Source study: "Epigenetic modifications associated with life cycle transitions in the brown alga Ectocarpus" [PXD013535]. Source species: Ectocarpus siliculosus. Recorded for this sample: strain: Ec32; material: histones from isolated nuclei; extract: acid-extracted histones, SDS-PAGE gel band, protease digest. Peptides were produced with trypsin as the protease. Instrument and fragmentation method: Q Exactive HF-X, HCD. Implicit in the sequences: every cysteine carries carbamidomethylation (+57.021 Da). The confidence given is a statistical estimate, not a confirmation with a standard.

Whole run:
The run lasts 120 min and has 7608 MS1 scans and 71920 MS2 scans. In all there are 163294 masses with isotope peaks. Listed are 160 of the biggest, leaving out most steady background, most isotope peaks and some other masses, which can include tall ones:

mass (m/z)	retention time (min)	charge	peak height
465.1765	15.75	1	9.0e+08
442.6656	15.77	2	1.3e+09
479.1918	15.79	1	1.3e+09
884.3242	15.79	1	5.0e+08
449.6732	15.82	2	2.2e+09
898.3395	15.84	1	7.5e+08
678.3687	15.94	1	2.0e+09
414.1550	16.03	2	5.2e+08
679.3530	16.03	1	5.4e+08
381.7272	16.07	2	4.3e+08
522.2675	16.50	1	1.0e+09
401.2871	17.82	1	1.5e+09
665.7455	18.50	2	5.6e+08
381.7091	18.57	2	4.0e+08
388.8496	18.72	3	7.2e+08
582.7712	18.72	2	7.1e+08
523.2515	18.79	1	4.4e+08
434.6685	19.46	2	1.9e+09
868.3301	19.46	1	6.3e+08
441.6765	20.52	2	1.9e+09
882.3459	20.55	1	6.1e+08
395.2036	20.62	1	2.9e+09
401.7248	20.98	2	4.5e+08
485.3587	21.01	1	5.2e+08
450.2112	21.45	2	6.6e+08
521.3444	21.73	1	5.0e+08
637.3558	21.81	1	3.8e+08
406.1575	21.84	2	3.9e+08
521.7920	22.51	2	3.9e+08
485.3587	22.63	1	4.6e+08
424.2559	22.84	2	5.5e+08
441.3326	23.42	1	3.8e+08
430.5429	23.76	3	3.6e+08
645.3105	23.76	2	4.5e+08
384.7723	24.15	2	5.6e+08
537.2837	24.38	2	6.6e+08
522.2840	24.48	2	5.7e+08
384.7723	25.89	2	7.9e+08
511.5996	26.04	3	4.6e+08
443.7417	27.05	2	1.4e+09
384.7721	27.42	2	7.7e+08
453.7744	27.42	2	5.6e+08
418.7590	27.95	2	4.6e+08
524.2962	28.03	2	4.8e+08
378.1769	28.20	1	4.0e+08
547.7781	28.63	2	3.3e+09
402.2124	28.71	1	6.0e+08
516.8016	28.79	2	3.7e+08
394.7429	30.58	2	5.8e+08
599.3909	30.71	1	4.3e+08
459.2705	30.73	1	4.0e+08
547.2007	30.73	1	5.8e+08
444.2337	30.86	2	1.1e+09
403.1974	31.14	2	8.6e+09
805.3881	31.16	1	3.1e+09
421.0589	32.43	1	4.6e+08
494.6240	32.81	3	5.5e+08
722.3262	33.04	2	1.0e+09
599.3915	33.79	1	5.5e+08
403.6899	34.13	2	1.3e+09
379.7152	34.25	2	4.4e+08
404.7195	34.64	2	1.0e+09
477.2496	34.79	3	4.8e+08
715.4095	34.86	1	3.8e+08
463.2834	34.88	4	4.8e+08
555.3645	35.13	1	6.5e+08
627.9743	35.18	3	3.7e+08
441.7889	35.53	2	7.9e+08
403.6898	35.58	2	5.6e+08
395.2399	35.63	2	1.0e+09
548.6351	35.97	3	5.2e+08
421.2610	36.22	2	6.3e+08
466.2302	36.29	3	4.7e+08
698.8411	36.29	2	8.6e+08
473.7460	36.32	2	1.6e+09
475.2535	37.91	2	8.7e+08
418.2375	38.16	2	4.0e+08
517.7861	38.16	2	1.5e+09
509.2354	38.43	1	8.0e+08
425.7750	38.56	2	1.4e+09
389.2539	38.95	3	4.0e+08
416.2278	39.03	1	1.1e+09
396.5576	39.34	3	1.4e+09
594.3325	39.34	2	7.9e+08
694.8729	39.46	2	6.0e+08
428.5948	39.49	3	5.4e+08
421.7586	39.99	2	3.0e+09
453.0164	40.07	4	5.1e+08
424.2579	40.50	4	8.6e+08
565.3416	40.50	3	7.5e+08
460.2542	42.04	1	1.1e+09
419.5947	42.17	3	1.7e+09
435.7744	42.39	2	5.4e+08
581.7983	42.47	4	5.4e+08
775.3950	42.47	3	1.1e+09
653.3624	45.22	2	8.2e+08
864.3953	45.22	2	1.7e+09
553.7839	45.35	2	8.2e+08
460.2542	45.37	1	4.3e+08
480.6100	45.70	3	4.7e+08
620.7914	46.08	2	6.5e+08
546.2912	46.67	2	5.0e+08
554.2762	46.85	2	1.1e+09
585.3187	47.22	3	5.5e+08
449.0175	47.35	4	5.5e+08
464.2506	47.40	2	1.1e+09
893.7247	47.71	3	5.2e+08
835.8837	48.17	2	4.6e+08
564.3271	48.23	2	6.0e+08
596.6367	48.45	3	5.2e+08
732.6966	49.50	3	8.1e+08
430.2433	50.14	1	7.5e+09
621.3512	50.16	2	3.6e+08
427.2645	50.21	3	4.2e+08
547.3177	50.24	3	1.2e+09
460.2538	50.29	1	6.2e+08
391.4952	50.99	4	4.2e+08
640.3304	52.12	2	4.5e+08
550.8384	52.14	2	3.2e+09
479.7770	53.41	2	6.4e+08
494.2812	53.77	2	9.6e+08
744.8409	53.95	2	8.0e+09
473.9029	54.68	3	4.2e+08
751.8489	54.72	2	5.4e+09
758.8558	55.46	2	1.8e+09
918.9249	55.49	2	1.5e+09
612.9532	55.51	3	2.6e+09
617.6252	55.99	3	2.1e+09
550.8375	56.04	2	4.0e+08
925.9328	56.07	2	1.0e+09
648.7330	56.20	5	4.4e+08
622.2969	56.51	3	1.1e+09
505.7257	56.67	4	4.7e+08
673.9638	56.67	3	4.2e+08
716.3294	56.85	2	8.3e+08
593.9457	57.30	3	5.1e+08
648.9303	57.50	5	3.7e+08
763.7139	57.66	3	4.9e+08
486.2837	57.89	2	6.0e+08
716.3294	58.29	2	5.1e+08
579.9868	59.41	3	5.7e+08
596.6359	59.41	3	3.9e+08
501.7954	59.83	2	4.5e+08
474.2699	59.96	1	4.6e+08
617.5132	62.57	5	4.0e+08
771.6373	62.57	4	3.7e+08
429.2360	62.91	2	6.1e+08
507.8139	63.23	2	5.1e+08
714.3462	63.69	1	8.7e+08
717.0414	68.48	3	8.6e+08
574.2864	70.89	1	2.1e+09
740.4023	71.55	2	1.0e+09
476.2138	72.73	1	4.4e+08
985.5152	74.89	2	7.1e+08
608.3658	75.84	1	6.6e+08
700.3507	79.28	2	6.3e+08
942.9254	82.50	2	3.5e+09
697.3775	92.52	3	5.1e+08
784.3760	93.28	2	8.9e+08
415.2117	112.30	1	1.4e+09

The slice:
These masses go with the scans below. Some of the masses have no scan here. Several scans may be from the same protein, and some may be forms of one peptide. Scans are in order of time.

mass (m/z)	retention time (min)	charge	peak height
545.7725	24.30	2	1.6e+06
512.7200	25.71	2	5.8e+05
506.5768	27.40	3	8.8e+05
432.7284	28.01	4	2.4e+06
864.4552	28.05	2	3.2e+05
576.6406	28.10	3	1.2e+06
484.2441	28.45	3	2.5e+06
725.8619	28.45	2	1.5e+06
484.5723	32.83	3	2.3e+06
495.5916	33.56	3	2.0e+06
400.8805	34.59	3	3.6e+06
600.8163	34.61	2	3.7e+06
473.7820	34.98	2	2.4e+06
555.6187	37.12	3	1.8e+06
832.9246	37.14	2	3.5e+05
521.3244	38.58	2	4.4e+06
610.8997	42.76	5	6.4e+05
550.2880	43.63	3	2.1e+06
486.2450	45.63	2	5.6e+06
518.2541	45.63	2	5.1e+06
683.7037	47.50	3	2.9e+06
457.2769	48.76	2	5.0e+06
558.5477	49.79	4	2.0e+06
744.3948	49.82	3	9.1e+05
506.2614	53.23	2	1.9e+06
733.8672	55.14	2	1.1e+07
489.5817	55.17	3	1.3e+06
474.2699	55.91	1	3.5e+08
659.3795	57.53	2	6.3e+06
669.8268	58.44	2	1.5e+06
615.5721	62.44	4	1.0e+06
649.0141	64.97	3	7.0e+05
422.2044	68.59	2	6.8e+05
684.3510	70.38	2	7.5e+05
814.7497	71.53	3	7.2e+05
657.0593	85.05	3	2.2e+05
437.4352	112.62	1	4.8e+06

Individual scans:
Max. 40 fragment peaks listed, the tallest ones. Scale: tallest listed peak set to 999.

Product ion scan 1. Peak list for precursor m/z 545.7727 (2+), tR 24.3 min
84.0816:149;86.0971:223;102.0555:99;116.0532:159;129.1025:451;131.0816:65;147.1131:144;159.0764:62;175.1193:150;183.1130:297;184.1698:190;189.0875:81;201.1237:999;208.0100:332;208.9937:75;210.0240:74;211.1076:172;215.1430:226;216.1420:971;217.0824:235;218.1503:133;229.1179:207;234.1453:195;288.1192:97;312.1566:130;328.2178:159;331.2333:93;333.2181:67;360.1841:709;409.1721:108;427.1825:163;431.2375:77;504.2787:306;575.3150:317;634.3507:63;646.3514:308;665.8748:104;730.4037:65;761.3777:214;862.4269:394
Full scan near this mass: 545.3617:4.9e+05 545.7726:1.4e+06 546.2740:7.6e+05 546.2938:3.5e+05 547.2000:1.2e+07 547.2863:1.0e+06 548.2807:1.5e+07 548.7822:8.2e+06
Peak identities:
m/z 147.1131: y1
m/z 234.1453: y2
m/z 504.2787: y5
m/z 575.3150: y6
m/z 646.3514: y7
m/z 761.3777: y8
m/z 862.4269: y9
m/z 229.1179: b2
m/z 129.1025: y1-18
m/z 211.1076: b2-18
m/z 312.1566: b3-18
m/z 427.1825: b4-18
m/z 102.0555: a1
m/z 201.1237: a2
m/z 189.0875: internal-TD-28
m/z 217.0824: internal-TD
m/z 288.1192: internal-TDA
m/z 84.0816: immonium K-17
Top candidate: EVTDAAGNVSK
Posterior probability: 99%
Source protein: Elongation factor 3 (Esi_0003_0273, D7FW62)

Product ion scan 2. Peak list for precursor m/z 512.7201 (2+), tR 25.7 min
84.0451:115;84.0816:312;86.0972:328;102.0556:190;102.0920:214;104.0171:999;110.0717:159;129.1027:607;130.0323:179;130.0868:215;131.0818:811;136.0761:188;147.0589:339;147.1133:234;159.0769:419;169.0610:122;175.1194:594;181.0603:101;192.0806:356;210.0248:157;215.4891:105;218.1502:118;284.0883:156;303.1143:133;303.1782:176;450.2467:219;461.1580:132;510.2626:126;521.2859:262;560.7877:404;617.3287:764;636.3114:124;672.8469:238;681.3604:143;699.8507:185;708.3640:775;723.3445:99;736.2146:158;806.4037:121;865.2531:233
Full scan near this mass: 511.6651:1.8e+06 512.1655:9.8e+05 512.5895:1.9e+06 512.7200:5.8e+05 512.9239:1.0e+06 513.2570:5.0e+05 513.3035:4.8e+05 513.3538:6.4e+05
Peak identities:
m/z 175.1194: y1
m/z 303.1782: y2
m/z 450.2467: y3
m/z 521.2859: y4
m/z 636.3114: y5
m/z 723.3445: y6
m/z 169.0610: b2-18
m/z 284.0883: b3-18
m/z 102.0556: a1
m/z 159.0769: a2
m/z 84.0451: immonium E-18
Top candidate: EGDSDAFQR
Posterior probability: 99%
Source protein: CSN8/PSMD8/EIF3K domain-containing protein (Esi_0074_0060, D8LSK6)

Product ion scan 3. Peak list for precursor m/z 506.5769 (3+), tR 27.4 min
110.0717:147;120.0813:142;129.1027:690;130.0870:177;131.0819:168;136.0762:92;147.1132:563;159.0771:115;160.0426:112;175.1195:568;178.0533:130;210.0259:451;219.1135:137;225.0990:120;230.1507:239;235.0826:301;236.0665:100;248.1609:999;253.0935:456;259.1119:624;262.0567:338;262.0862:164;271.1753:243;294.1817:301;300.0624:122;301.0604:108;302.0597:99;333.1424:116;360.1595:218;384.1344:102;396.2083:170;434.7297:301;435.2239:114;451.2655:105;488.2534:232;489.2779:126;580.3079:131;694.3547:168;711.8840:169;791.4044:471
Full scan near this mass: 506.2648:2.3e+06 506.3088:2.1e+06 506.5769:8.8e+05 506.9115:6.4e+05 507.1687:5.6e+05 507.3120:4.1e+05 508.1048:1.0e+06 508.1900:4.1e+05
Peak identities:
m/z 175.1195: y1
m/z 451.2655: y3
m/z 580.3079: y4
m/z 694.3547: y5
m/z 791.4044: y6
m/z 396.2083: y6(2+)
m/z 253.0935: b2
m/z 384.1344: b3
m/z 271.1753: y2-17
m/z 235.0826: b2-18
m/z 225.0990: a2
m/z 110.0717: immonium H
m/z 136.0762: immonium Y
Top candidate: DHMNKTPNEYIR
Posterior probability: 99%
Source protein: Elongation factor 3 (Esi_0003_0273, D7FW62)

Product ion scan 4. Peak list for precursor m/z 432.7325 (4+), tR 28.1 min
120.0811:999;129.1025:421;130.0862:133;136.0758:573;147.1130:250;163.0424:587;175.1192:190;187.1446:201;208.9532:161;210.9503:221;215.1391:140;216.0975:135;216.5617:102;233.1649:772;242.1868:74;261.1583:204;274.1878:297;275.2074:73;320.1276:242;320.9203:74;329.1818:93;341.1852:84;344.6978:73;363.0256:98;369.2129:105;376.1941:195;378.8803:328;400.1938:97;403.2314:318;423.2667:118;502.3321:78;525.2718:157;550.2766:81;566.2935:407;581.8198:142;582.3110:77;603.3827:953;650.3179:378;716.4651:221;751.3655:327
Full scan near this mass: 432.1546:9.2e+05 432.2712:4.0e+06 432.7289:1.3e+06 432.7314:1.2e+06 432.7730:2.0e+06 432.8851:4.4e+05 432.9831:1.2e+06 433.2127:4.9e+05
Peak identities:
m/z 175.1192: y1
m/z 274.1878: y2
m/z 403.2314: y3
m/z 566.2935: y4
m/z 400.1938: b3
m/z 525.2718: b8(2+)
m/z 581.8198: b9(2+)
m/z 136.0758: immonium Y
Top candidate: RQDKTKEYLYEVR
Posterior probability: 99%
Source protein: Elongation factor 3 (Esi_0003_0273, D7FW62)

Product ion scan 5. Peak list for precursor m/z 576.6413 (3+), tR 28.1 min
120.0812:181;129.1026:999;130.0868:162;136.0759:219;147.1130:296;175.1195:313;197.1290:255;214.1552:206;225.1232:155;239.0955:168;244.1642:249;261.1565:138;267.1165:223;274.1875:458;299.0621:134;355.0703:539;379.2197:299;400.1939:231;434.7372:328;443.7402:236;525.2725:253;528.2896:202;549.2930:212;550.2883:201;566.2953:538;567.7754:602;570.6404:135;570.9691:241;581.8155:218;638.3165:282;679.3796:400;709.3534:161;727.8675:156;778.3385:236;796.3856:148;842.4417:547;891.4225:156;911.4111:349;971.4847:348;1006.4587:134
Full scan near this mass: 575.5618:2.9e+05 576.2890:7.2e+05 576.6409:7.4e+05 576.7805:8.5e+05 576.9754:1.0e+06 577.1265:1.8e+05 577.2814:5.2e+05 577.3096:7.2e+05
Same neutral mass as scan 4, in a different charge state and at about the same time. The peaks in common include that scan's b3, b8(2+), b9(2+), y1, y2 and y4.
Peak identities:
m/z 175.1195: y1
m/z 274.1875: y2
m/z 566.2953: y4
m/z 679.3796: y5
m/z 842.4417: y6
m/z 971.4847: y7
m/z 550.2883: y8(2+)
m/z 400.1939: b3
m/z 528.2896: b4
m/z 379.2197: b6(2+)
m/z 443.7402: b7(2+)
m/z 525.2725: b8(2+)
m/z 581.8155: b9(2+)
m/z 727.8675: b11(2+)
m/z 434.7372: b7-18(2+)
m/z 570.6404: prec-18(3+)
m/z 570.9691: prec-17(3+)
m/z 136.0759: immonium Y
Top candidate: RQDKTKEYLYEVR
Posterior probability: 99%
Source protein: Elongation factor 3 (Esi_0003_0273, D7FW62)
Likely co-fragmented peptide: QLDSAYQAEK (2+, m/z 576.78): y1 147.1130, y5 638.3165, y6 709.3534, y7 796.3856, y8 911.4111

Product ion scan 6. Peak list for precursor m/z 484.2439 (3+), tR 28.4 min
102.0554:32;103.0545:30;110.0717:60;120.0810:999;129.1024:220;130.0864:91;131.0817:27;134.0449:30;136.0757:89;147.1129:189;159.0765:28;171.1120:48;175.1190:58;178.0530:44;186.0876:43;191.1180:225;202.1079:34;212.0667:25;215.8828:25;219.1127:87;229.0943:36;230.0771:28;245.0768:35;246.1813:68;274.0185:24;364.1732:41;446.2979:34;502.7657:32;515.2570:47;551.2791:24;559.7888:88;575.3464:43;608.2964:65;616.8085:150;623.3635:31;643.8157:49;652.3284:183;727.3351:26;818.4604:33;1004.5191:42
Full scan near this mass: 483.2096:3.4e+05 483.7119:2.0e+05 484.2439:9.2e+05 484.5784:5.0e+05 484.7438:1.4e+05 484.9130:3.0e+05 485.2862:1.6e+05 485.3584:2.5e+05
Peak identities:
m/z 147.1129: y1
m/z 246.1813: y2
m/z 446.2979: y4
m/z 818.4604: y7
m/z 1004.5191: y9
m/z 502.7657: y9(2+)
m/z 559.7888: y10(2+)
m/z 616.8085: y11(2+)
m/z 652.3284: y12(2+)
m/z 219.1127: b2
m/z 129.1024: y1-18
m/z 130.0864: y1-17
m/z 551.2791: y10-17(2+)
m/z 608.2964: y11-17(2+)
m/z 191.1180: a2
m/z 186.0876: internal-AN
m/z 229.0943: internal-NN
m/z 245.0768: internal-ED
m/z 102.0554: immonium E
m/z 120.0810: immonium F
Top candidate: FANNGEDKESLVK
Posterior probability: 99%
Source protein: Elongation factor 3 (Esi_0003_0273, D7FW62)

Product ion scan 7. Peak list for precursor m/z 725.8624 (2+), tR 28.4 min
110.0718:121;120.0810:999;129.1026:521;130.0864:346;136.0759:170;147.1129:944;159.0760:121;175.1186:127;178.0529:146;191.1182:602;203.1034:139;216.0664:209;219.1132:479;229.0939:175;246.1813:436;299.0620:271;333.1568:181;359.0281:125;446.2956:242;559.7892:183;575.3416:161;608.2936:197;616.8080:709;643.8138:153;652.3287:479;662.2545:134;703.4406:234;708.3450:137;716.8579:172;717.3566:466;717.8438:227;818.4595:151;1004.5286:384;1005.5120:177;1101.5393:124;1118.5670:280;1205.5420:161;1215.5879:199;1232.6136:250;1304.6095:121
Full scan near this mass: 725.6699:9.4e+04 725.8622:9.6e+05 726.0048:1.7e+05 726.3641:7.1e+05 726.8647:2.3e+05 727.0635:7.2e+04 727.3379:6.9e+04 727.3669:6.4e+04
Same neutral mass as scan 6, in a different charge state and at about the same time. Recurring here: that scan's y1, y2, y4, y7, y9, y10(2+), y11(2+) and y12(2+).
Peak identities:
m/z 147.1129: y1
m/z 246.1813: y2
m/z 446.2956: y4
m/z 575.3416: y5
m/z 703.4406: y6
m/z 818.4595: y7
m/z 1004.5286: y9
m/z 1118.5670: y10
m/z 559.7892: y10(2+)
m/z 1232.6136: y11
m/z 616.8080: y11(2+)
m/z 652.3287: y12(2+)
m/z 219.1132: b2
m/z 333.1568: b3
m/z 1205.5420: b11
m/z 1304.6095: b12
m/z 129.1026: y1-18
m/z 130.0864: y1-17
m/z 1101.5393: y10-17
m/z 1215.5879: y11-17
m/z 608.2936: y11-17(2+)
m/z 643.8138: b12-18(2+)
m/z 191.1182: a2
m/z 716.8579: prec-18(2+)
m/z 717.3566: prec-17(2+)
m/z 229.0939: internal-NN
m/z 120.0810: immonium F
Top candidate: FANNGEDKESLVK
Posterior probability: 99%
Source protein: Elongation factor 3 (Esi_0003_0273, D7FW62)

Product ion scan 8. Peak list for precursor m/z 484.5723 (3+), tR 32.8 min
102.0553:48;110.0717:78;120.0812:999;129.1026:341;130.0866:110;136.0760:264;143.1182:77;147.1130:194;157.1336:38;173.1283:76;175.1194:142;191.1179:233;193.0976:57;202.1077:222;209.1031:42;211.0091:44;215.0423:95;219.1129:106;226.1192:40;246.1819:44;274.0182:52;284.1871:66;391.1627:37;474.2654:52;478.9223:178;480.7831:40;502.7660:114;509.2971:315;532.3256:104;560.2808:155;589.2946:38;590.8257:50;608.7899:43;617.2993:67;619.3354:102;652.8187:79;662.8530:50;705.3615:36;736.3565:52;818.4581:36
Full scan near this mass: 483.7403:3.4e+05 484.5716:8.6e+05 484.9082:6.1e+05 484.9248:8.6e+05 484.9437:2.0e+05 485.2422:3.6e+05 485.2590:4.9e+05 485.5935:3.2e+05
Compared with scan 7, this peptide measures about 0.98 Da heavier. Recurring here: scan 7's b2, y1, y2 and y7. Moved by the same mass, divided by the ion's charge: that scan's y10(2+) to 560.2808, y11(2+) to 617.2993, y12(2+) to 652.8187.
Peak identities:
m/z 147.1130: y1
m/z 246.1819: y2
m/z 818.4581: y7
m/z 502.7660: y9(2+)
m/z 560.2808: y10(2+)
m/z 617.2993: y11(2+)
m/z 652.8187: y12(2+)
m/z 219.1129: b2
m/z 129.1026: y1-18
m/z 130.0866: y1-17
m/z 608.7899: y11-17(2+)
m/z 191.1179: a2
m/z 102.0553: immonium E
m/z 120.0812: immonium F
Top candidate: FANN(deam)GEDKESLVK
Posterior probability: 95%
Source protein: Elongation factor 3 (Esi_0003_0273, D7FW62)

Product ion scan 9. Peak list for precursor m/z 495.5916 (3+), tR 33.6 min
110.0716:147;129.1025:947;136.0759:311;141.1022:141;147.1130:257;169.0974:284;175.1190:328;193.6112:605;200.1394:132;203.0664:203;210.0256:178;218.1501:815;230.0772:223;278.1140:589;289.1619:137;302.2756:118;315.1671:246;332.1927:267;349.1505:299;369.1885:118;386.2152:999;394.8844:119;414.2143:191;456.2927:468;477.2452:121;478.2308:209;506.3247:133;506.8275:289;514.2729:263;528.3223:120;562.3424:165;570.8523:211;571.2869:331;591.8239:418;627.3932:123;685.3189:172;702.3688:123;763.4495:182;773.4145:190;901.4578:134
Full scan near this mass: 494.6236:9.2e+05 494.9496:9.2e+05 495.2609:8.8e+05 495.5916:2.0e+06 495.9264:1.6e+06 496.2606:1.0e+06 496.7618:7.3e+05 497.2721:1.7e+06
Peak identities:
m/z 175.1190: y1
m/z 289.1619: y3
m/z 386.2152: y4
m/z 193.6112: y4(2+)
m/z 514.2729: y6
m/z 414.2143: b3
m/z 369.1885: y4-17
m/z 477.2452: b10-18(2+)
m/z 110.0716: immonium H
m/z 136.0759: immonium Y
Top candidate: LYHLASAGTGGAPGGR
Posterior probability: 90%
Source protein: Uncharacterized protein (Esi_0403_0002, D7G0H7)

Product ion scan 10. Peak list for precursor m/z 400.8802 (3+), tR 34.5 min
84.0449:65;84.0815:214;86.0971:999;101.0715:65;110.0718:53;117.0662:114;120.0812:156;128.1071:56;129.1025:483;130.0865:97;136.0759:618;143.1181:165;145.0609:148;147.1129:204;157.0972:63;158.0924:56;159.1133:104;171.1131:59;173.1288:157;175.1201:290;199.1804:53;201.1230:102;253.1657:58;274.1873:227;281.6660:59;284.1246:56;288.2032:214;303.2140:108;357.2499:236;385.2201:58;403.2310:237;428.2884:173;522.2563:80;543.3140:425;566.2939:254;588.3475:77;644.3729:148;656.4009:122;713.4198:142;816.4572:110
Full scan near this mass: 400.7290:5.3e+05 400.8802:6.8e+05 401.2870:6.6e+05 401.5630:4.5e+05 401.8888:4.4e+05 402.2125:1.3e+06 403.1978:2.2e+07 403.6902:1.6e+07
Against scan 4, this peptide measures about 527.28 Da lighter. The peaks in common include scan 4's y1, y2, y3 and y4.
Peak identities:
m/z 175.1201: y1
m/z 274.1873: y2
m/z 403.2310: y3
m/z 566.2939: y4
m/z 522.2563: b4
m/z 158.0924: y1-17
m/z 385.2201: y3-18
m/z 84.0449: immonium E-18
m/z 84.0815: immonium K-17
m/z 86.0971: immonium L/I
m/z 136.0759: immonium Y
Top candidate: TKEYLYEVR
Posterior probability: 99%
Source protein: Elongation factor 3 (Esi_0003_0273, D7FW62)

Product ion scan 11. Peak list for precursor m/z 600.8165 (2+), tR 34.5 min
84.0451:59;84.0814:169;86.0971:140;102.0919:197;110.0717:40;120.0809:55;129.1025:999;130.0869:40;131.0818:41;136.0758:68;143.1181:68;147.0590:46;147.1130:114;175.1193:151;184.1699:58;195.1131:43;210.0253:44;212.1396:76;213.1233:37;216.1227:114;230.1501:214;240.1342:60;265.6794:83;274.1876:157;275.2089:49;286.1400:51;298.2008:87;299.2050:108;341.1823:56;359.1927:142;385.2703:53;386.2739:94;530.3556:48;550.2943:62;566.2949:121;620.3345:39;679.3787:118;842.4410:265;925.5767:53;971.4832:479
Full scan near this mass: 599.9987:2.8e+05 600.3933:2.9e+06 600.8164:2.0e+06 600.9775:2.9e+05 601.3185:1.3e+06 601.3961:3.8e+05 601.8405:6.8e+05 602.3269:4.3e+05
Same neutral mass as scan 10, in a different charge state and at about the same time. Shared peaks include that scan's y1, y2 and y4.
Peak identities:
m/z 175.1193: y1
m/z 274.1876: y2
m/z 566.2949: y4
m/z 679.3787: y5
m/z 842.4410: y6
m/z 971.4832: y7
m/z 550.2943: y8(2+)
m/z 230.1501: b2
m/z 359.1927: b3
m/z 212.1396: b2-18
m/z 213.1233: b2-17
m/z 341.1823: b3-18
m/z 84.0451: immonium E-18
m/z 84.0814: immonium K-17
m/z 86.0971: immonium L/I
m/z 136.0758: immonium Y
Top candidate: TKEYLYEVR
Posterior probability: 99%
Source protein: Elongation factor 3 (Esi_0003_0273, D7FW62)

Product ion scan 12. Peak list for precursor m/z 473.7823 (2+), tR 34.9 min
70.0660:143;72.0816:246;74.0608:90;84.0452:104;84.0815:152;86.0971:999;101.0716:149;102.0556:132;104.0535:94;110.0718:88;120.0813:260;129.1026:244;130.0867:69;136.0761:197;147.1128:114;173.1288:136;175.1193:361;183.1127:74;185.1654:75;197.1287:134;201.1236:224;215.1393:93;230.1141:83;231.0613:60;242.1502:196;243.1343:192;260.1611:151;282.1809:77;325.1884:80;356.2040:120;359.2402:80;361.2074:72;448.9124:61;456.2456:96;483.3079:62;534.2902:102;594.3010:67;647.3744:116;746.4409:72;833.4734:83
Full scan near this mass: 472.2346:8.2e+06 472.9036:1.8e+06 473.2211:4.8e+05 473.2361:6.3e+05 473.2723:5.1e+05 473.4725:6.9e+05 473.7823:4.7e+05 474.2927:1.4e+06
Peak identities:
m/z 147.1128: y1
m/z 534.2902: y5
m/z 647.3744: y6
m/z 746.4409: y7
m/z 833.4734: y8
m/z 201.1236: b2
m/z 129.1026: y1-18
m/z 130.0867: y1-17
m/z 183.1127: b2-18
m/z 282.1809: b3-18
m/z 173.1288: a2
m/z 72.0816: immonium V
m/z 74.0608: immonium T
m/z 84.0452: immonium Q-17
m/z 84.0815: immonium K-17
m/z 86.0971: immonium L/I
m/z 101.0716: immonium Q
Top candidate: ISVLTGTQK
Posterior probability: 99%
Source protein: Uncharacterized protein (Esi_0403_0002, D7G0H7)

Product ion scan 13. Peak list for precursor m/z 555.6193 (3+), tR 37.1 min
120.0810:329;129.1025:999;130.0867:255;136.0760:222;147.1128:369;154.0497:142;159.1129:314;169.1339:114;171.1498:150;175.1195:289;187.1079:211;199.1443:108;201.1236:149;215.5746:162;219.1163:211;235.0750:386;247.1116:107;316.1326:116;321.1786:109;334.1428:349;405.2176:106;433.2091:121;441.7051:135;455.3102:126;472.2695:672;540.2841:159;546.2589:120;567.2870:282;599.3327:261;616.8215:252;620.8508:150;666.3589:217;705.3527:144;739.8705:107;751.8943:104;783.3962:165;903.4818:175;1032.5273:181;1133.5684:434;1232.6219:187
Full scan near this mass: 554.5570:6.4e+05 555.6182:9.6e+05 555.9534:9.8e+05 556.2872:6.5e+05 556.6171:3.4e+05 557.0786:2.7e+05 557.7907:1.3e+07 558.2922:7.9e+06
Peak identities:
m/z 147.1128: y1
m/z 903.4818: y7
m/z 1032.5273: y8
m/z 1133.5684: y9
m/z 567.2870: y9(2+)
m/z 1232.6219: y10
m/z 616.8215: y10(2+)
m/z 666.3589: y11(2+)
m/z 739.8705: y12(2+)
m/z 783.3962: y13(2+)
m/z 187.1079: b2
m/z 334.1428: b3
m/z 433.2091: b4
m/z 129.1025: y1-18
m/z 130.0867: y1-17
m/z 316.1326: b3-18
m/z 159.1129: a2
m/z 405.2176: a4
m/z 171.1498: internal-VV-28
m/z 199.1443: internal-VV
m/z 201.1236: internal-VT
m/z 219.1163: internal-M(ox)V-28
m/z 235.0750: internal-SM(ox)
m/z 247.1116: internal-M(ox)V
Top candidate: VSM(ox)VVTEEEEKLQK
Posterior probability: 99%
Source protein: Elongation factor 3 (Esi_0003_0273, D7FW62)

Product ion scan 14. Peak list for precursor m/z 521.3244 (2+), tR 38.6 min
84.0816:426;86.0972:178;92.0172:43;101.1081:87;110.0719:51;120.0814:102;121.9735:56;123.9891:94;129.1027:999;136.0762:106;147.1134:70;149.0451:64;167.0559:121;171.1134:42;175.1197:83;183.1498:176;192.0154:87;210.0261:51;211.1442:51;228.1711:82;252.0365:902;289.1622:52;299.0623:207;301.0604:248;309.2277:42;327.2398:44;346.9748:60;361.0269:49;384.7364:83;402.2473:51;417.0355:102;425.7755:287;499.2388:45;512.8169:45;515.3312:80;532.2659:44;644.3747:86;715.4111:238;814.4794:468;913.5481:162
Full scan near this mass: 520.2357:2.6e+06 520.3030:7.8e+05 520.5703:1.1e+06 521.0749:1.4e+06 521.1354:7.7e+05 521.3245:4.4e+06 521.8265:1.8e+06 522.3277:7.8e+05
Peak identities:
m/z 175.1197: y1
m/z 289.1622: y3
m/z 402.2473: y4
m/z 515.3312: y5
m/z 644.3747: y6
m/z 715.4111: y7
m/z 814.4794: y8
m/z 913.5481: y9
m/z 228.1711: b2
m/z 327.2398: b3
m/z 211.1442: b2-17
m/z 309.2277: b3-18
m/z 101.1081: a1
m/z 512.8169: prec-17(2+)
m/z 84.0816: immonium K-17
m/z 86.0972: immonium L/I
Top candidate: KVVAELLGGR
Posterior probability: 99%
Source protein: Elongation factor 3 (Esi_0003_0273, D7FW62)

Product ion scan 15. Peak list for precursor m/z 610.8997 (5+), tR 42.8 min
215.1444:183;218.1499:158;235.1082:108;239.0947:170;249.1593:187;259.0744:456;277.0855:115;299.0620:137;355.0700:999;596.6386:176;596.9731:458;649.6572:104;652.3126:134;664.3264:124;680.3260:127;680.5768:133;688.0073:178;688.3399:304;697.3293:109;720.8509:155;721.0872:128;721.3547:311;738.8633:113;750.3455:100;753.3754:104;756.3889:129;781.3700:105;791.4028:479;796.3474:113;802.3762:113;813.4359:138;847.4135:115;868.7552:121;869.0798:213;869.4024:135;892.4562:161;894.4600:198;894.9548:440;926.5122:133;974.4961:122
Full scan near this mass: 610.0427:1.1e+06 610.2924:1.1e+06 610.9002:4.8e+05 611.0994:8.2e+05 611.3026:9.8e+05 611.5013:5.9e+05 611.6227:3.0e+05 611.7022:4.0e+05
Peak identities:
m/z 791.4028: y6
m/z 892.4562: y7
m/z 802.3762: y19(3+)
m/z 868.7552: y21(3+)
Top candidate: VAYLAQHAFHHIEDHM(ox)NKTPNEYIR
Posterior probability: 60%
Source protein: Elongation factor 3 (Esi_0003_0273, D7FW62), if the peptide is right

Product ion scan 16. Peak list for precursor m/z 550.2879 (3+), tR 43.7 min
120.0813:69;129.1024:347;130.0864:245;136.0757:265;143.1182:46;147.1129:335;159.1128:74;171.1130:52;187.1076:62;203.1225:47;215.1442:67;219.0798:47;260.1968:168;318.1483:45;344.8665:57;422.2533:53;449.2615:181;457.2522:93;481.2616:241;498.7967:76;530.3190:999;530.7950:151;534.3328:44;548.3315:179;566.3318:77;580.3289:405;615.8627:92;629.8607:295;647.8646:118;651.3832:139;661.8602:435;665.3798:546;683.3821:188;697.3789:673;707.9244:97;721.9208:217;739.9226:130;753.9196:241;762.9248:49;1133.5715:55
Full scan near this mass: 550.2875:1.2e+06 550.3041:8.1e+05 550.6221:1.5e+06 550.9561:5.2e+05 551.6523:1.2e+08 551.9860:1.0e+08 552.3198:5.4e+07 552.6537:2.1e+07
Against scan 13, the neutral mass is about 15.99 Da lighter. Shared peaks include that scan's b2, y1 and y9. Shifted by that mass: scan 13's b3 to 318.1483.
Peak identities:
m/z 147.1129: y1
m/z 1133.5715: y9
m/z 187.1076: b2
m/z 318.1483: b3
m/z 129.1024: y1-18
m/z 130.0864: y1-17
m/z 159.1128: a2
Top candidate: VSMVVTEEEEKLQK
Posterior probability: 90%
Source protein: Elongation factor 3 (Esi_0003_0273, D7FW62)

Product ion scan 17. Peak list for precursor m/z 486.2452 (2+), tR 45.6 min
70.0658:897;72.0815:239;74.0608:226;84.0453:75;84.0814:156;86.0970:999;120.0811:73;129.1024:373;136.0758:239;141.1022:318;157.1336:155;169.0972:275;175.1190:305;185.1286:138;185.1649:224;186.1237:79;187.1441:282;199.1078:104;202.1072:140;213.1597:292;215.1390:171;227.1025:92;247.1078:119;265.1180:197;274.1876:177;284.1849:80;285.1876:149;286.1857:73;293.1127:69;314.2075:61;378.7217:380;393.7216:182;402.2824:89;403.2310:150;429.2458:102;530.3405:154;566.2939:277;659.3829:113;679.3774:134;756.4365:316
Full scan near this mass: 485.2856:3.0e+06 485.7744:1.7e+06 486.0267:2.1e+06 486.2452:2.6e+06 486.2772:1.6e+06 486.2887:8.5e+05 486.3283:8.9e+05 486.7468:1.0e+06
Against scan 11, the neutral mass is about 229.14 Da lighter. The peaks in common include that scan's y1, y2, y4 and y5.
Peak identities:
m/z 175.1190: y1
m/z 274.1876: y2
m/z 403.2310: y3
m/z 566.2939: y4
m/z 679.3774: y5
m/z 293.1127: b2
m/z 265.1180: a2
m/z 72.0815: immonium V
m/z 84.0453: immonium E-18
m/z 86.0970: immonium L/I
m/z 136.0758: immonium Y
Top candidate: EYLYEVR
Posterior probability: 98%
Source protein: Elongation factor 3 (Esi_0003_0273, D7FW62)

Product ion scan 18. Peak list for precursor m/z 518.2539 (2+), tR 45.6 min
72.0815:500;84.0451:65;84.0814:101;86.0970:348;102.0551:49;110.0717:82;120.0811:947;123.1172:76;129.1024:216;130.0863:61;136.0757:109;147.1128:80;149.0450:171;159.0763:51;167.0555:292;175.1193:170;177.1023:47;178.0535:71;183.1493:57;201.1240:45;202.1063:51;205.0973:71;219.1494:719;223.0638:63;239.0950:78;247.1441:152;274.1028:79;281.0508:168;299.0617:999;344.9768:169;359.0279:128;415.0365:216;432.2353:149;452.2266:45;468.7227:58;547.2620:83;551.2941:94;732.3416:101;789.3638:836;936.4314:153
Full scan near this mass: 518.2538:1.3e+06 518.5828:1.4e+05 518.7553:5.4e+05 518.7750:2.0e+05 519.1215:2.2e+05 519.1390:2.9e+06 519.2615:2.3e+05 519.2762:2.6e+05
Peak identities:
m/z 175.1193: y1
m/z 432.2353: y3
m/z 547.2620: y4
m/z 732.3416: y6
m/z 789.3638: y7
m/z 936.4314: y8
m/z 468.7227: y8(2+)
m/z 247.1441: b2
m/z 219.1494: a2
m/z 177.1023: internal-FG-28
m/z 205.0973: internal-FG
m/z 72.0815: immonium V
m/z 84.0451: immonium Q-17
m/z 120.0811: immonium F
Top candidate: VFGGQDAWR
Posterior probability: 99%
Source protein: Uncharacterized protein (Esi_0214_0005, D7FRF4)

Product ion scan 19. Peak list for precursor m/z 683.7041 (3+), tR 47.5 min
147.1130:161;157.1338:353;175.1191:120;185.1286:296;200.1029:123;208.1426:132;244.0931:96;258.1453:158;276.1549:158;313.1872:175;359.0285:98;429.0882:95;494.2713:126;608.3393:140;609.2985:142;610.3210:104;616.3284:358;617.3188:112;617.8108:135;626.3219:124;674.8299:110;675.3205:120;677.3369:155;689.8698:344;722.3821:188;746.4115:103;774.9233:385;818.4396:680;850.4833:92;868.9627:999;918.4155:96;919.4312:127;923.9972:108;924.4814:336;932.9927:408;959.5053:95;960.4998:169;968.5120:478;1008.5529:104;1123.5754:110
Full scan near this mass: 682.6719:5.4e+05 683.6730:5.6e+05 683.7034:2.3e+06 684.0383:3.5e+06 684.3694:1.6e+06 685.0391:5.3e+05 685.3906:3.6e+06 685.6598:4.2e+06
Peak identities:
m/z 147.1130: y1
m/z 276.1549: y2
m/z 960.4998: y9
m/z 608.3393: y11(2+)
m/z 689.8698: y12(2+)
m/z 746.4115: y13(2+)
m/z 774.9233: y14(2+)
m/z 818.4396: y15(2+)
m/z 868.9627: y16(2+)
m/z 932.9927: y17(2+)
m/z 968.5120: y18(2+)
m/z 185.1286: b2
m/z 313.1872: b3
m/z 258.1453: y2-18
m/z 924.4814: y17-17(2+)
m/z 959.5053: y18-18(2+)
m/z 157.1338: a2
m/z 200.1029: internal-AQ
Top candidate: IAQTSGLYVRPLSSSNVEK
Posterior probability: 99%
Source protein: Elongation factor 3 (Esi_0003_0273, D7FW62)

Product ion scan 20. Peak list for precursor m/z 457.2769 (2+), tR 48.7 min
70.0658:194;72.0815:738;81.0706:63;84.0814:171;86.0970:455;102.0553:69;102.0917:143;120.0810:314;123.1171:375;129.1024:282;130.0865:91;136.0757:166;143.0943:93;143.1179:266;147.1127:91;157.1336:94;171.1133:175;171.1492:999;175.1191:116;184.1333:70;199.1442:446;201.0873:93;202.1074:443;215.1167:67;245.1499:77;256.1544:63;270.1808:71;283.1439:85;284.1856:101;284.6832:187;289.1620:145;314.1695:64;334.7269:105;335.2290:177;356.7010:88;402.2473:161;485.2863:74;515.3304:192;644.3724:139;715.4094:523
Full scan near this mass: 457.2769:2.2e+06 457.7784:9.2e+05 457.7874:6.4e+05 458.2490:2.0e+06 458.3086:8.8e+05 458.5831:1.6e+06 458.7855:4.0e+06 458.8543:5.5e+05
Against scan 14, the neutral mass is about 128.09 Da lighter. The peaks in common include that scan's y1, y3, y4, y5, y6 and y7. Moved by the same mass: scan 14's b3 to 199.1442 (b2 here).
Peak identities:
m/z 175.1191: y1
m/z 289.1620: y3
m/z 402.2473: y4
m/z 515.3304: y5
m/z 644.3724: y6
m/z 715.4094: y7
m/z 199.1442: b2
m/z 270.1808: b3
m/z 215.1167: y2-17
m/z 171.1492: a2
m/z 143.1179: internal-VA-28
m/z 171.1133: internal-VA
m/z 201.0873: internal-AE
m/z 314.1695: internal-AEL
m/z 72.0815: immonium V
m/z 86.0970: immonium L/I
m/z 102.0553: immonium E
Top candidate: VVAELLGGR
Posterior probability: 99%
Source protein: Elongation factor 3 (Esi_0003_0273, D7FW62)

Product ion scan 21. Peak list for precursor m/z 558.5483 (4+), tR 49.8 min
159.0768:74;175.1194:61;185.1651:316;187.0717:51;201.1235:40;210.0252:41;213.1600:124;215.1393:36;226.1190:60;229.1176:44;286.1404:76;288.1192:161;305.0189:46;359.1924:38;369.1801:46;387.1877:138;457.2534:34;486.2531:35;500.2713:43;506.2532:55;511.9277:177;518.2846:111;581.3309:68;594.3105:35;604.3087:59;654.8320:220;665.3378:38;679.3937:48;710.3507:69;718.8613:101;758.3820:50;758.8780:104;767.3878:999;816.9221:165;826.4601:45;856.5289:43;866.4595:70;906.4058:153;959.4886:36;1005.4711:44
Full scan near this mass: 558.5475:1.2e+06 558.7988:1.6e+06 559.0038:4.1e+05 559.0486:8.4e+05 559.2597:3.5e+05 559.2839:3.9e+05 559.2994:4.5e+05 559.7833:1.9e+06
Peak identities:
m/z 175.1194: y1
m/z 457.2534: y4
m/z 594.3105: y5
m/z 518.2846: y8(2+)
m/z 604.3087: y10(2+)
m/z 654.8320: y11(2+)
m/z 718.8613: y12(2+)
m/z 767.3878: y13(2+)
m/z 511.9277: y13(3+)
m/z 816.9221: y14(2+)
m/z 866.4595: y15(2+)
m/z 959.4886: y17(2+)
m/z 213.1600: b2
m/z 500.2713: b5
m/z 710.3507: y12-17(2+)
m/z 758.3820: y13-18(2+)
m/z 758.8780: y13-17(2+)
m/z 581.3309: b6-18
m/z 185.1651: a2
m/z 159.0768: internal-TG
m/z 187.0717: internal-GE
m/z 201.1235: internal-EV-28
m/z 215.1393: internal-LT
m/z 226.1190: internal-PQ
m/z 229.1176: internal-EV
m/z 286.1404: internal-GEV
m/z 288.1192: internal-TGE
m/z 387.1877: internal-TGEV
Top candidate: VLTGEVVPQTGDVWRHPNAR
Posterior probability: 99%
Source protein: Elongation factor 3 (Esi_0003_0273, D7FW62)

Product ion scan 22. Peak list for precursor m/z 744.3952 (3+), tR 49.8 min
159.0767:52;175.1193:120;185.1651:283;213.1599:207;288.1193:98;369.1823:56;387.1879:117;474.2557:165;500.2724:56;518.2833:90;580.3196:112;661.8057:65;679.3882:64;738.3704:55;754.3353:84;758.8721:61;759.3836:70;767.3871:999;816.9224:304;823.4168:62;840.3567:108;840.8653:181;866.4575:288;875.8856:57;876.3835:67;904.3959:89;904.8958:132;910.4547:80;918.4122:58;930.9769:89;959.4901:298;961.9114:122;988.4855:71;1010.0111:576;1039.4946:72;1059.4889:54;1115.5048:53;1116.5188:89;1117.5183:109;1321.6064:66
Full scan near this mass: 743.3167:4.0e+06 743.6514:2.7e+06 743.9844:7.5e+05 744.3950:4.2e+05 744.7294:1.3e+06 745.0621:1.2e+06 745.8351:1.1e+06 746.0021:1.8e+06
Same neutral mass as scan 21, in a different charge state and at about the same time. Recurring here: that scan's b2, b5, y1, y8(2+), y13(2+), y14(2+), y15(2+) and y17(2+).
Peak identities:
m/z 175.1193: y1
m/z 518.2833: y8(2+)
m/z 767.3871: y13(2+)
m/z 816.9224: y14(2+)
m/z 866.4575: y15(2+)
m/z 930.9769: y16(2+)
m/z 959.4901: y17(2+)
m/z 1010.0111: y18(2+)
m/z 213.1599: b2
m/z 500.2724: b5
m/z 758.8721: y13-17(2+)
m/z 185.1651: a2
m/z 159.0767: internal-TG
m/z 288.1193: internal-TGE
m/z 387.1879: internal-TGEV
Top candidate: VLTGEVVPQTGDVWRHPNAR
Posterior probability: 90%
Source protein: Elongation factor 3 (Esi_0003_0273, D7FW62)
Likely co-fragmented peptide: GDFEESTTFPETK (2+, m/z 744.33): y4 474.2557, y7 823.4168, y8 910.4547, y9 1039.4946

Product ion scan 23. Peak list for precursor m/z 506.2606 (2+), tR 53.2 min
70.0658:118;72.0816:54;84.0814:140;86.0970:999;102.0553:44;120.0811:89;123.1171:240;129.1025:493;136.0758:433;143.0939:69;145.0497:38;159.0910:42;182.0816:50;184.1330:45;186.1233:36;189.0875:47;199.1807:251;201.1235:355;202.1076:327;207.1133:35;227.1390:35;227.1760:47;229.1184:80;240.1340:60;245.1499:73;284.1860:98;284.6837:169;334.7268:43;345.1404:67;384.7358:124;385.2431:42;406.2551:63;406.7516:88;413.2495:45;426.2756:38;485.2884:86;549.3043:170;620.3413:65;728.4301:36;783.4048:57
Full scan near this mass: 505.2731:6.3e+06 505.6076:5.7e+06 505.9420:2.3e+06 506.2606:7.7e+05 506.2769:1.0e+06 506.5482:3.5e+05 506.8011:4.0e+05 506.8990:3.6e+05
Peak identities:
m/z 549.3043: y5
m/z 620.3413: y6
m/z 783.4048: y7
m/z 229.1184: b2
m/z 129.1025: y1-18
m/z 201.1235: a2
m/z 70.0658: immonium P
m/z 84.0814: immonium K-17
m/z 86.0970: immonium L/I
m/z 120.0811: immonium F
m/z 136.0758: immonium Y
Top candidate: DLYAPGTFK
Posterior probability: 55%
Source protein: Uncharacterized protein (Esi_0214_0005, D7FRF4), if the peptide is right

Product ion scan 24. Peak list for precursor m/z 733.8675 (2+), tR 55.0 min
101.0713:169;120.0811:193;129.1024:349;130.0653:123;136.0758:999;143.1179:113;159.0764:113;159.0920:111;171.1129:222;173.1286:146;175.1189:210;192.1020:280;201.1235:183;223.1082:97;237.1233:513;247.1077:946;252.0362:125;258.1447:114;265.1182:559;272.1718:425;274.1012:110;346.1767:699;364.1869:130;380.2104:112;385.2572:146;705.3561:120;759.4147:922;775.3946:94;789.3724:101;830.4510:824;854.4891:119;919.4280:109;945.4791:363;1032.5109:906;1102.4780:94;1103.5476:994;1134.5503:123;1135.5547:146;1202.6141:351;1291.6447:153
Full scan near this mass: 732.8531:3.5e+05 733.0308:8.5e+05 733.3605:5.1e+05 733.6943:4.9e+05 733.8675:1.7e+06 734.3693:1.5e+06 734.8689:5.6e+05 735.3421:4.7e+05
Peak identities:
m/z 175.1189: y1
m/z 272.1718: y2
m/z 385.2572: y3
m/z 759.4147: y6
m/z 380.2104: y6(2+)
m/z 830.4510: y7
m/z 945.4791: y8
m/z 1032.5109: y9
m/z 1103.5476: y10
m/z 1202.6141: y11
m/z 265.1182: b2
m/z 364.1869: b3
m/z 247.1077: b2-18
m/z 346.1767: b3-18
m/z 237.1233: a2
m/z 143.1179: internal-VA-28
m/z 159.0764: internal-AS
m/z 171.1129: internal-VA
m/z 173.1286: internal-TV-28
m/z 201.1235: internal-TV
m/z 258.1447: internal-VAS
m/z 274.1012: internal-ASD
m/z 136.0758: immonium Y
Top candidate: YTVASDAPNYLPR
Posterior probability: 99%
Source protein: Elongation factor 3 (Esi_0003_0273, D7FW62)

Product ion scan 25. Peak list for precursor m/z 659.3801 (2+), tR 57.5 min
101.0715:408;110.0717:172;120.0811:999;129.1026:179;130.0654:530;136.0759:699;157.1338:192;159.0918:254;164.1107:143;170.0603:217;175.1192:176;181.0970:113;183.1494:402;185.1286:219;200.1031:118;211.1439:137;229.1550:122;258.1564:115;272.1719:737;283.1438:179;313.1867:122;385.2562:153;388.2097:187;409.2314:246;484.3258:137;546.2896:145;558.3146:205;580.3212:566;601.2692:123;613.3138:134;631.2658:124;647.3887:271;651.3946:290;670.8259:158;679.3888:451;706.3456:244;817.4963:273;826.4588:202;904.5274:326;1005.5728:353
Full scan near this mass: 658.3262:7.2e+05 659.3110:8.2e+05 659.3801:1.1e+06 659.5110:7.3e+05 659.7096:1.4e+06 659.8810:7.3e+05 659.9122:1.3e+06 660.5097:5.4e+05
Against scan 19, this peptide measures about 731.34 Da lighter. Shared peaks include scan 19's b2 and b3. Shifted by that mass: scan 19's y9 to 229.1550 (y2 here).
Peak identities:
m/z 229.1550: y2
m/z 385.2562: y3
m/z 484.3258: y4
m/z 647.3887: y5
m/z 817.4963: y7
m/z 904.5274: y8
m/z 1005.5728: y9
m/z 185.1286: b2
m/z 313.1867: b3
m/z 211.1439: y2-18
m/z 558.3146: y10-18(2+)
m/z 157.1338: a2
m/z 101.0715: immonium Q
m/z 136.0759: immonium Y
Top candidate: IAQTSGLYVRPL
Posterior probability: 99%
Source protein: Elongation factor 3 (Esi_0003_0273, D7FW62)

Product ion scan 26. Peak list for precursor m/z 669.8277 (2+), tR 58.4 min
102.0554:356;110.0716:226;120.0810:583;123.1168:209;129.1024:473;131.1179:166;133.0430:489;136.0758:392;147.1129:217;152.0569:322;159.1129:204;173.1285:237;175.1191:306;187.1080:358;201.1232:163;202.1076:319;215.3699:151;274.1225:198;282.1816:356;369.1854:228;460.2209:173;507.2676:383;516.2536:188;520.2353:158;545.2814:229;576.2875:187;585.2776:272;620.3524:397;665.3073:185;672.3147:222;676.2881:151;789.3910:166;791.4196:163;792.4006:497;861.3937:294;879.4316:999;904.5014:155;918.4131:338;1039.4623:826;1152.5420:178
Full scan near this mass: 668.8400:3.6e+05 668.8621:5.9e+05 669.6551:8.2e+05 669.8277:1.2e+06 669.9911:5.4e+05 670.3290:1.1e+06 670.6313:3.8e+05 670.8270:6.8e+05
Peak identities:
m/z 175.1191: y1
m/z 507.2676: y5
m/z 620.3524: y6
m/z 792.4006: y8
m/z 879.4316: y9
m/z 1039.4623: y10
m/z 520.2353: y10(2+)
m/z 1152.5420: y11
m/z 187.1080: b2
m/z 460.2209: b4
m/z 282.1816: b3-18
m/z 159.1129: a2
m/z 173.1285: internal-SL-28
m/z 201.1232: internal-SL
m/z 274.1225: internal-LC
m/z 120.0810: immonium F
m/z 133.0430: immonium C(cam)
Top candidate: VSLCSGDIGFGAR
Posterior probability: 99%
Source protein: Serine--tRNA ligase (Esi_0007_0157, D8LRT5)

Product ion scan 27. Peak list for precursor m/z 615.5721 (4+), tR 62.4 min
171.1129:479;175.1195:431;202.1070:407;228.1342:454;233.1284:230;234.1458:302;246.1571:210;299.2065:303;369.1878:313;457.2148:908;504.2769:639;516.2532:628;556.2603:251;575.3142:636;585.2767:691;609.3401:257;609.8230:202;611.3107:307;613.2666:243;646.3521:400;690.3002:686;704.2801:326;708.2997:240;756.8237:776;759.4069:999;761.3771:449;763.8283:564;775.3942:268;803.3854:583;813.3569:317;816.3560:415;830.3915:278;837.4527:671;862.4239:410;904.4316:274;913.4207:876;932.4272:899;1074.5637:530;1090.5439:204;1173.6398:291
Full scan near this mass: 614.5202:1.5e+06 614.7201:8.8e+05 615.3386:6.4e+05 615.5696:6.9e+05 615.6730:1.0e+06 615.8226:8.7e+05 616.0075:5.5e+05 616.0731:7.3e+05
Against scan 1, the neutral mass is about 1368.73 Da heavier. Shared peaks include scan 1's y2, y5, y6, y7, y8 and y9.
Peak identities:
m/z 234.1458: y2
m/z 504.2769: y5
m/z 575.3142: y6
m/z 646.3521: y7
m/z 761.3771: y8
m/z 862.4239: y9
m/z 1090.5439: y11
m/z 609.8230: y12(2+)
m/z 611.3107: y18(3+)
m/z 830.3915: b7
m/z 813.3569: b7-17
m/z 556.2603: b10-17(2+)
Top candidate: QDEK(me)ISDQAVIKEVTDAAGNVSK
Posterior probability: 90%
Source protein: Elongation factor 3 (Esi_0003_0273, D7FW62)

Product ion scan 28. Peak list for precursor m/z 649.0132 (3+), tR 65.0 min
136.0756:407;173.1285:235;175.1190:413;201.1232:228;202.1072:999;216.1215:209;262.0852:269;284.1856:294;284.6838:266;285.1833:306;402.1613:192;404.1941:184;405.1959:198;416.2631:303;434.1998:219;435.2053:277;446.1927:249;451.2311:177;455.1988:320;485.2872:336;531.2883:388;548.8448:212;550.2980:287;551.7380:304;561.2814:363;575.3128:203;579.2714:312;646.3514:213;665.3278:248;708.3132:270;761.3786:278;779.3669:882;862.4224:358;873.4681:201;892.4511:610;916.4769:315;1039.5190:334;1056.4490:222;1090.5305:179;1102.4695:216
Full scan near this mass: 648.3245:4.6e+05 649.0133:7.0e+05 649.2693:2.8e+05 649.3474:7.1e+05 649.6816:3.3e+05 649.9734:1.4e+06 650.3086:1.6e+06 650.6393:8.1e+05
Compared with scan 1, the neutral mass is about 854.49 Da heavier. Shared peaks include that scan's y6, y7, y8 and y9.
Peak identities:
m/z 575.3128: y6
m/z 646.3514: y7
m/z 761.3786: y8
m/z 862.4224: y9
m/z 1090.5305: y11
m/z 916.4769: y18(2+)
m/z 201.1232: b2
m/z 173.1285: a2
Top candidate: ISDQAVIKEVTDAAGNVSK
Posterior probability: 90%
Source protein: Elongation factor 3 (Esi_0003_0273, D7FW62)
Likely co-fragmented peptide: RGM(ox)SIM(ox)NSFINDVFER (3+, m/z 649.97): y1 175.1190, y3 451.2311, y4 550.2980, b5 561.2814, y5 665.3278, b6 708.3132, y6 779.3669, y7 892.4511, y8 1039.5190

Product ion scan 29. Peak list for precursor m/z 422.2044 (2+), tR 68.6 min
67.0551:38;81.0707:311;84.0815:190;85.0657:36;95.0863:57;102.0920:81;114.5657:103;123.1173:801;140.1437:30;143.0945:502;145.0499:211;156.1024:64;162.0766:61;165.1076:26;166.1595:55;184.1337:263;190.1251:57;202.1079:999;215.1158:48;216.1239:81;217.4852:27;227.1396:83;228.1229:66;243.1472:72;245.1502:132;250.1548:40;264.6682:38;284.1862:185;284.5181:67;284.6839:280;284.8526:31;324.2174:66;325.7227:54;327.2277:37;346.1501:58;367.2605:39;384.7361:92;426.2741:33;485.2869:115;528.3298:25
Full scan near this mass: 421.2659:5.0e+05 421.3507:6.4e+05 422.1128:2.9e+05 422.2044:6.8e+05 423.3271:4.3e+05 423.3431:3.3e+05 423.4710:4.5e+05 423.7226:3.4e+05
Peak identities: none made
Top candidate: unidentified

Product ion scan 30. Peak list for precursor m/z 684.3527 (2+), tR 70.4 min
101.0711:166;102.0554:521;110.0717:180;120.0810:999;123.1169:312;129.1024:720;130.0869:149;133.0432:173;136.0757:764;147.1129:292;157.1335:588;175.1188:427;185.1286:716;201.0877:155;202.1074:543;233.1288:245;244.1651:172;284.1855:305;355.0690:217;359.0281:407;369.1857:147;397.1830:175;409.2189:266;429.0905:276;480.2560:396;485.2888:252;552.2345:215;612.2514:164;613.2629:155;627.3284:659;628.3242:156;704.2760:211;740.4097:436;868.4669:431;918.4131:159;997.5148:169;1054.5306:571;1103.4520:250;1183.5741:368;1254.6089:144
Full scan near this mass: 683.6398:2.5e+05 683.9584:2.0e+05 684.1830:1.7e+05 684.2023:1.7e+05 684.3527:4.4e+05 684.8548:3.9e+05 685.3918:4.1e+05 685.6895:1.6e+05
Peak identities:
m/z 175.1188: y1
m/z 409.2189: y3
m/z 480.2560: y4
m/z 627.3284: y5
m/z 740.4097: y6
m/z 868.4669: y7
m/z 997.5148: y8
m/z 1054.5306: y9
m/z 1183.5741: y10
m/z 1254.6089: y11
m/z 185.1286: b2
m/z 157.1335: a2
m/z 201.0877: internal-AE
m/z 101.0711: immonium Q
m/z 102.0554: immonium E
m/z 120.0810: immonium F
Top candidate: LAEGEQLFASFR
Posterior probability: 99%
Source protein: CSN8/PSMD8/EIF3K domain-containing protein (Esi_0074_0060, D8LSK6)

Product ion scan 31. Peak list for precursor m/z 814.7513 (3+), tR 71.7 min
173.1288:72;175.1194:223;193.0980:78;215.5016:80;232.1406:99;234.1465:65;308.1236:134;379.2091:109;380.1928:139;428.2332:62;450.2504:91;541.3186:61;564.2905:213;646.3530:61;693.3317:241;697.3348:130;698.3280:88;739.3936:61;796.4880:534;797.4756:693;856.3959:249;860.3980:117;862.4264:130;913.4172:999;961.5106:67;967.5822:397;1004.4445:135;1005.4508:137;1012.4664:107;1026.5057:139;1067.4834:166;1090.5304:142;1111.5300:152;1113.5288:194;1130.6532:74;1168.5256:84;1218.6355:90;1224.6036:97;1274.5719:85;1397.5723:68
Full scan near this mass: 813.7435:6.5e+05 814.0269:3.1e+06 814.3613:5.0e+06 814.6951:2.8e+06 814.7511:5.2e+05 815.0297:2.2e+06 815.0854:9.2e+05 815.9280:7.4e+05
Compared with scan 27, the neutral mass is about 17.03 Da lighter. Recurring here: scan 27's y2, y7, y9 and y11.
Peak identities:
m/z 234.1465: y2
m/z 646.3530: y7
m/z 862.4264: y9
m/z 961.5106: y10
m/z 1090.5304: y11
m/z 1218.6355: y12
m/z 739.3936: y21(3+)
m/z 698.3280: b6
m/z 1012.4664: b9
m/z 1111.5300: b10
m/z 1224.6036: b11
Top candidate: (pyro)-QDEK(me)ISDQAVIKEVTDAAGNVSK
Posterior probability: 90%
Source protein: Elongation factor 3 (Esi_0003_0273, D7FW62)
Likely co-fragmented peptide: SGYPGPQGPYYCSIGYENAFGR (3+, m/z 814.03): y1 175.1194, y2 232.1406, b3 308.1236, y3 379.2091, y4 450.2504, y5 564.2905, y6 693.3317, y7 856.3959, y8 913.4172, b10 1004.4445, y9 1026.5057, y10 1113.5288

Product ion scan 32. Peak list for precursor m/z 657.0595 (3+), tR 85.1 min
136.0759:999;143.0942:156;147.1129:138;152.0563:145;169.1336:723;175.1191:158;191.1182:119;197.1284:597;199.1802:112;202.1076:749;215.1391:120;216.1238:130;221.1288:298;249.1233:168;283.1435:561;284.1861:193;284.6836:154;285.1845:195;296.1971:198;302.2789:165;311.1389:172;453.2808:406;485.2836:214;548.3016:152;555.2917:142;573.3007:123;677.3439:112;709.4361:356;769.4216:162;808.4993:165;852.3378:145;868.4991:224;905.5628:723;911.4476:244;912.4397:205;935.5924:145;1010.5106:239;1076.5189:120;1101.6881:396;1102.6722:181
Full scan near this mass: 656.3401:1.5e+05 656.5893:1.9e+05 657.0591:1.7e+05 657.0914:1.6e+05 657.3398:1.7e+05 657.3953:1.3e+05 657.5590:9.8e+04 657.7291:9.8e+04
Peak identities:
m/z 147.1129: y1
m/z 709.4361: y7
m/z 808.4993: y8
m/z 905.5628: y9
m/z 453.2808: y9(2+)
m/z 1101.6881: y11
m/z 573.3007: b6
m/z 769.4216: b8
m/z 868.4991: b9
m/z 555.2917: b6-18
m/z 191.1182: a2
m/z 296.1971: internal-PVV
Top candidate: AFGPSLPVVPVPVAGALHLK
Posterior probability: 90%
Source protein: Uncharacterized protein (Esi_0078_0074, D8LT02)

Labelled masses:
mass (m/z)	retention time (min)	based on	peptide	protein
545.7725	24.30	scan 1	EVTDAAGNVSK	Elongation factor 3 (D7FW62)
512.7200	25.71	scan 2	EGDSDAFQR	CSN8/PSMD8/EIF3K domain-containing protein (D8LSK6)
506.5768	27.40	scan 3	DHMNKTPNEYIR	Elongation factor 3 (D7FW62)
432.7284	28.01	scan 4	RQDKTKEYLYEVR	Elongation factor 3 (D7FW62)
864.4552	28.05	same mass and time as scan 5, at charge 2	RQDKTKEYLYEVR	Elongation factor 3 (D7FW62)
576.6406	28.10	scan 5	RQDKTKEYLYEVR	Elongation factor 3 (D7FW62)
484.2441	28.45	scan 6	FANNGEDKESLVK	Elongation factor 3 (D7FW62)
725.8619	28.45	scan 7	FANNGEDKESLVK	Elongation factor 3 (D7FW62)
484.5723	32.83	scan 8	FANN(deam)GEDKESLVK	Elongation factor 3 (D7FW62)
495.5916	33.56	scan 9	LYHLASAGTGGAPGGR	Uncharacterized protein (D7G0H7)
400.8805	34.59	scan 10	TKEYLYEVR	Elongation factor 3 (D7FW62)
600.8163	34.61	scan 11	TKEYLYEVR	Elongation factor 3 (D7FW62)
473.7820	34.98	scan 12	ISVLTGTQK	Uncharacterized protein (D7G0H7)
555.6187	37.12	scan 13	VSM(ox)VVTEEEEKLQK	Elongation factor 3 (D7FW62)
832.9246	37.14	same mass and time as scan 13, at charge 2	VSM(ox)VVTEEEEKLQK	Elongation factor 3 (D7FW62)
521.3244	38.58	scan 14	KVVAELLGGR	Elongation factor 3 (D7FW62)
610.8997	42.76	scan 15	VAYLAQHAFHHIEDHM(ox)NKTPNEYIR (uncertain)	Elongation factor 3 (D7FW62), if the peptide is right
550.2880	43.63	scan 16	VSMVVTEEEEKLQK	Elongation factor 3 (D7FW62)
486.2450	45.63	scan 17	EYLYEVR	Elongation factor 3 (D7FW62)
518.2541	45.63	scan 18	VFGGQDAWR	Uncharacterized protein (D7FRF4)
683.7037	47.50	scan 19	IAQTSGLYVRPLSSSNVEK	Elongation factor 3 (D7FW62)
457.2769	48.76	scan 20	VVAELLGGR	Elongation factor 3 (D7FW62)
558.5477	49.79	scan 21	VLTGEVVPQTGDVWRHPNAR	Elongation factor 3 (D7FW62)
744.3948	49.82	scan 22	VLTGEVVPQTGDVWRHPNAR	Elongation factor 3 (D7FW62)
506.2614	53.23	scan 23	DLYAPGTFK (uncertain)	Uncharacterized protein (D7FRF4), if the peptide is right
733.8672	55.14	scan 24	YTVASDAPNYLPR	Elongation factor 3 (D7FW62)
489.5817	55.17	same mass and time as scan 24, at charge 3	YTVASDAPNYLPR	Elongation factor 3 (D7FW62)
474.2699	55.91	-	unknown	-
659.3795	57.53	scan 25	IAQTSGLYVRPL	Elongation factor 3 (D7FW62)
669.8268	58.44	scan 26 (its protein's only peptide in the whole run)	VSLCSGDIGFGAR	Serine--tRNA ligase (D8LRT5) (rests on one peptide)
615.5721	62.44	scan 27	QDEK(me)ISDQAVIKEVTDAAGNVSK	Elongation factor 3 (D7FW62)
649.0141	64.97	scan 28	ISDQAVIKEVTDAAGNVSK	Elongation factor 3 (D7FW62)
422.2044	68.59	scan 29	unknown	-
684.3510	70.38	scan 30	LAEGEQLFASFR	CSN8/PSMD8/EIF3K domain-containing protein (D8LSK6)
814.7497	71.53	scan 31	(pyro)-QDEK(me)ISDQAVIKEVTDAAGNVSK	Elongation factor 3 (D7FW62)
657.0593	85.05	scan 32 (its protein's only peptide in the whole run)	AFGPSLPVVPVPVAGALHLK	Uncharacterized protein (D8LT02) (rests on one peptide)
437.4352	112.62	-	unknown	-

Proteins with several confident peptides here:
- Scans 1, 3, 4, 5, 6, 7, 8, 10, 11, 13, 14, 16, 17, 19, 20, 21, 22, 24, 25, 27, 28 and 31: 15 peptides of Elongation factor 3 (Esi_0003_0273, D7FW62). These scans cover residues 711-730, 744-755, 758-784, 804-839, 858-876 and 982-1004 of its 1048 residues. Scan 15 may belong here too.
- Scans 2 and 30: 2 peptides of CSN8/PSMD8/EIF3K domain-containing protein (Esi_0074_0060, D8LSK6). These scans cover residues 4-15 and 74-82 of its 266 residues.
- Scans 9 and 12: 2 peptides of Uncharacterized protein (Esi_0403_0002, D7G0H7). These scans cover residues 12-20 and 38-53 of its 594 residues.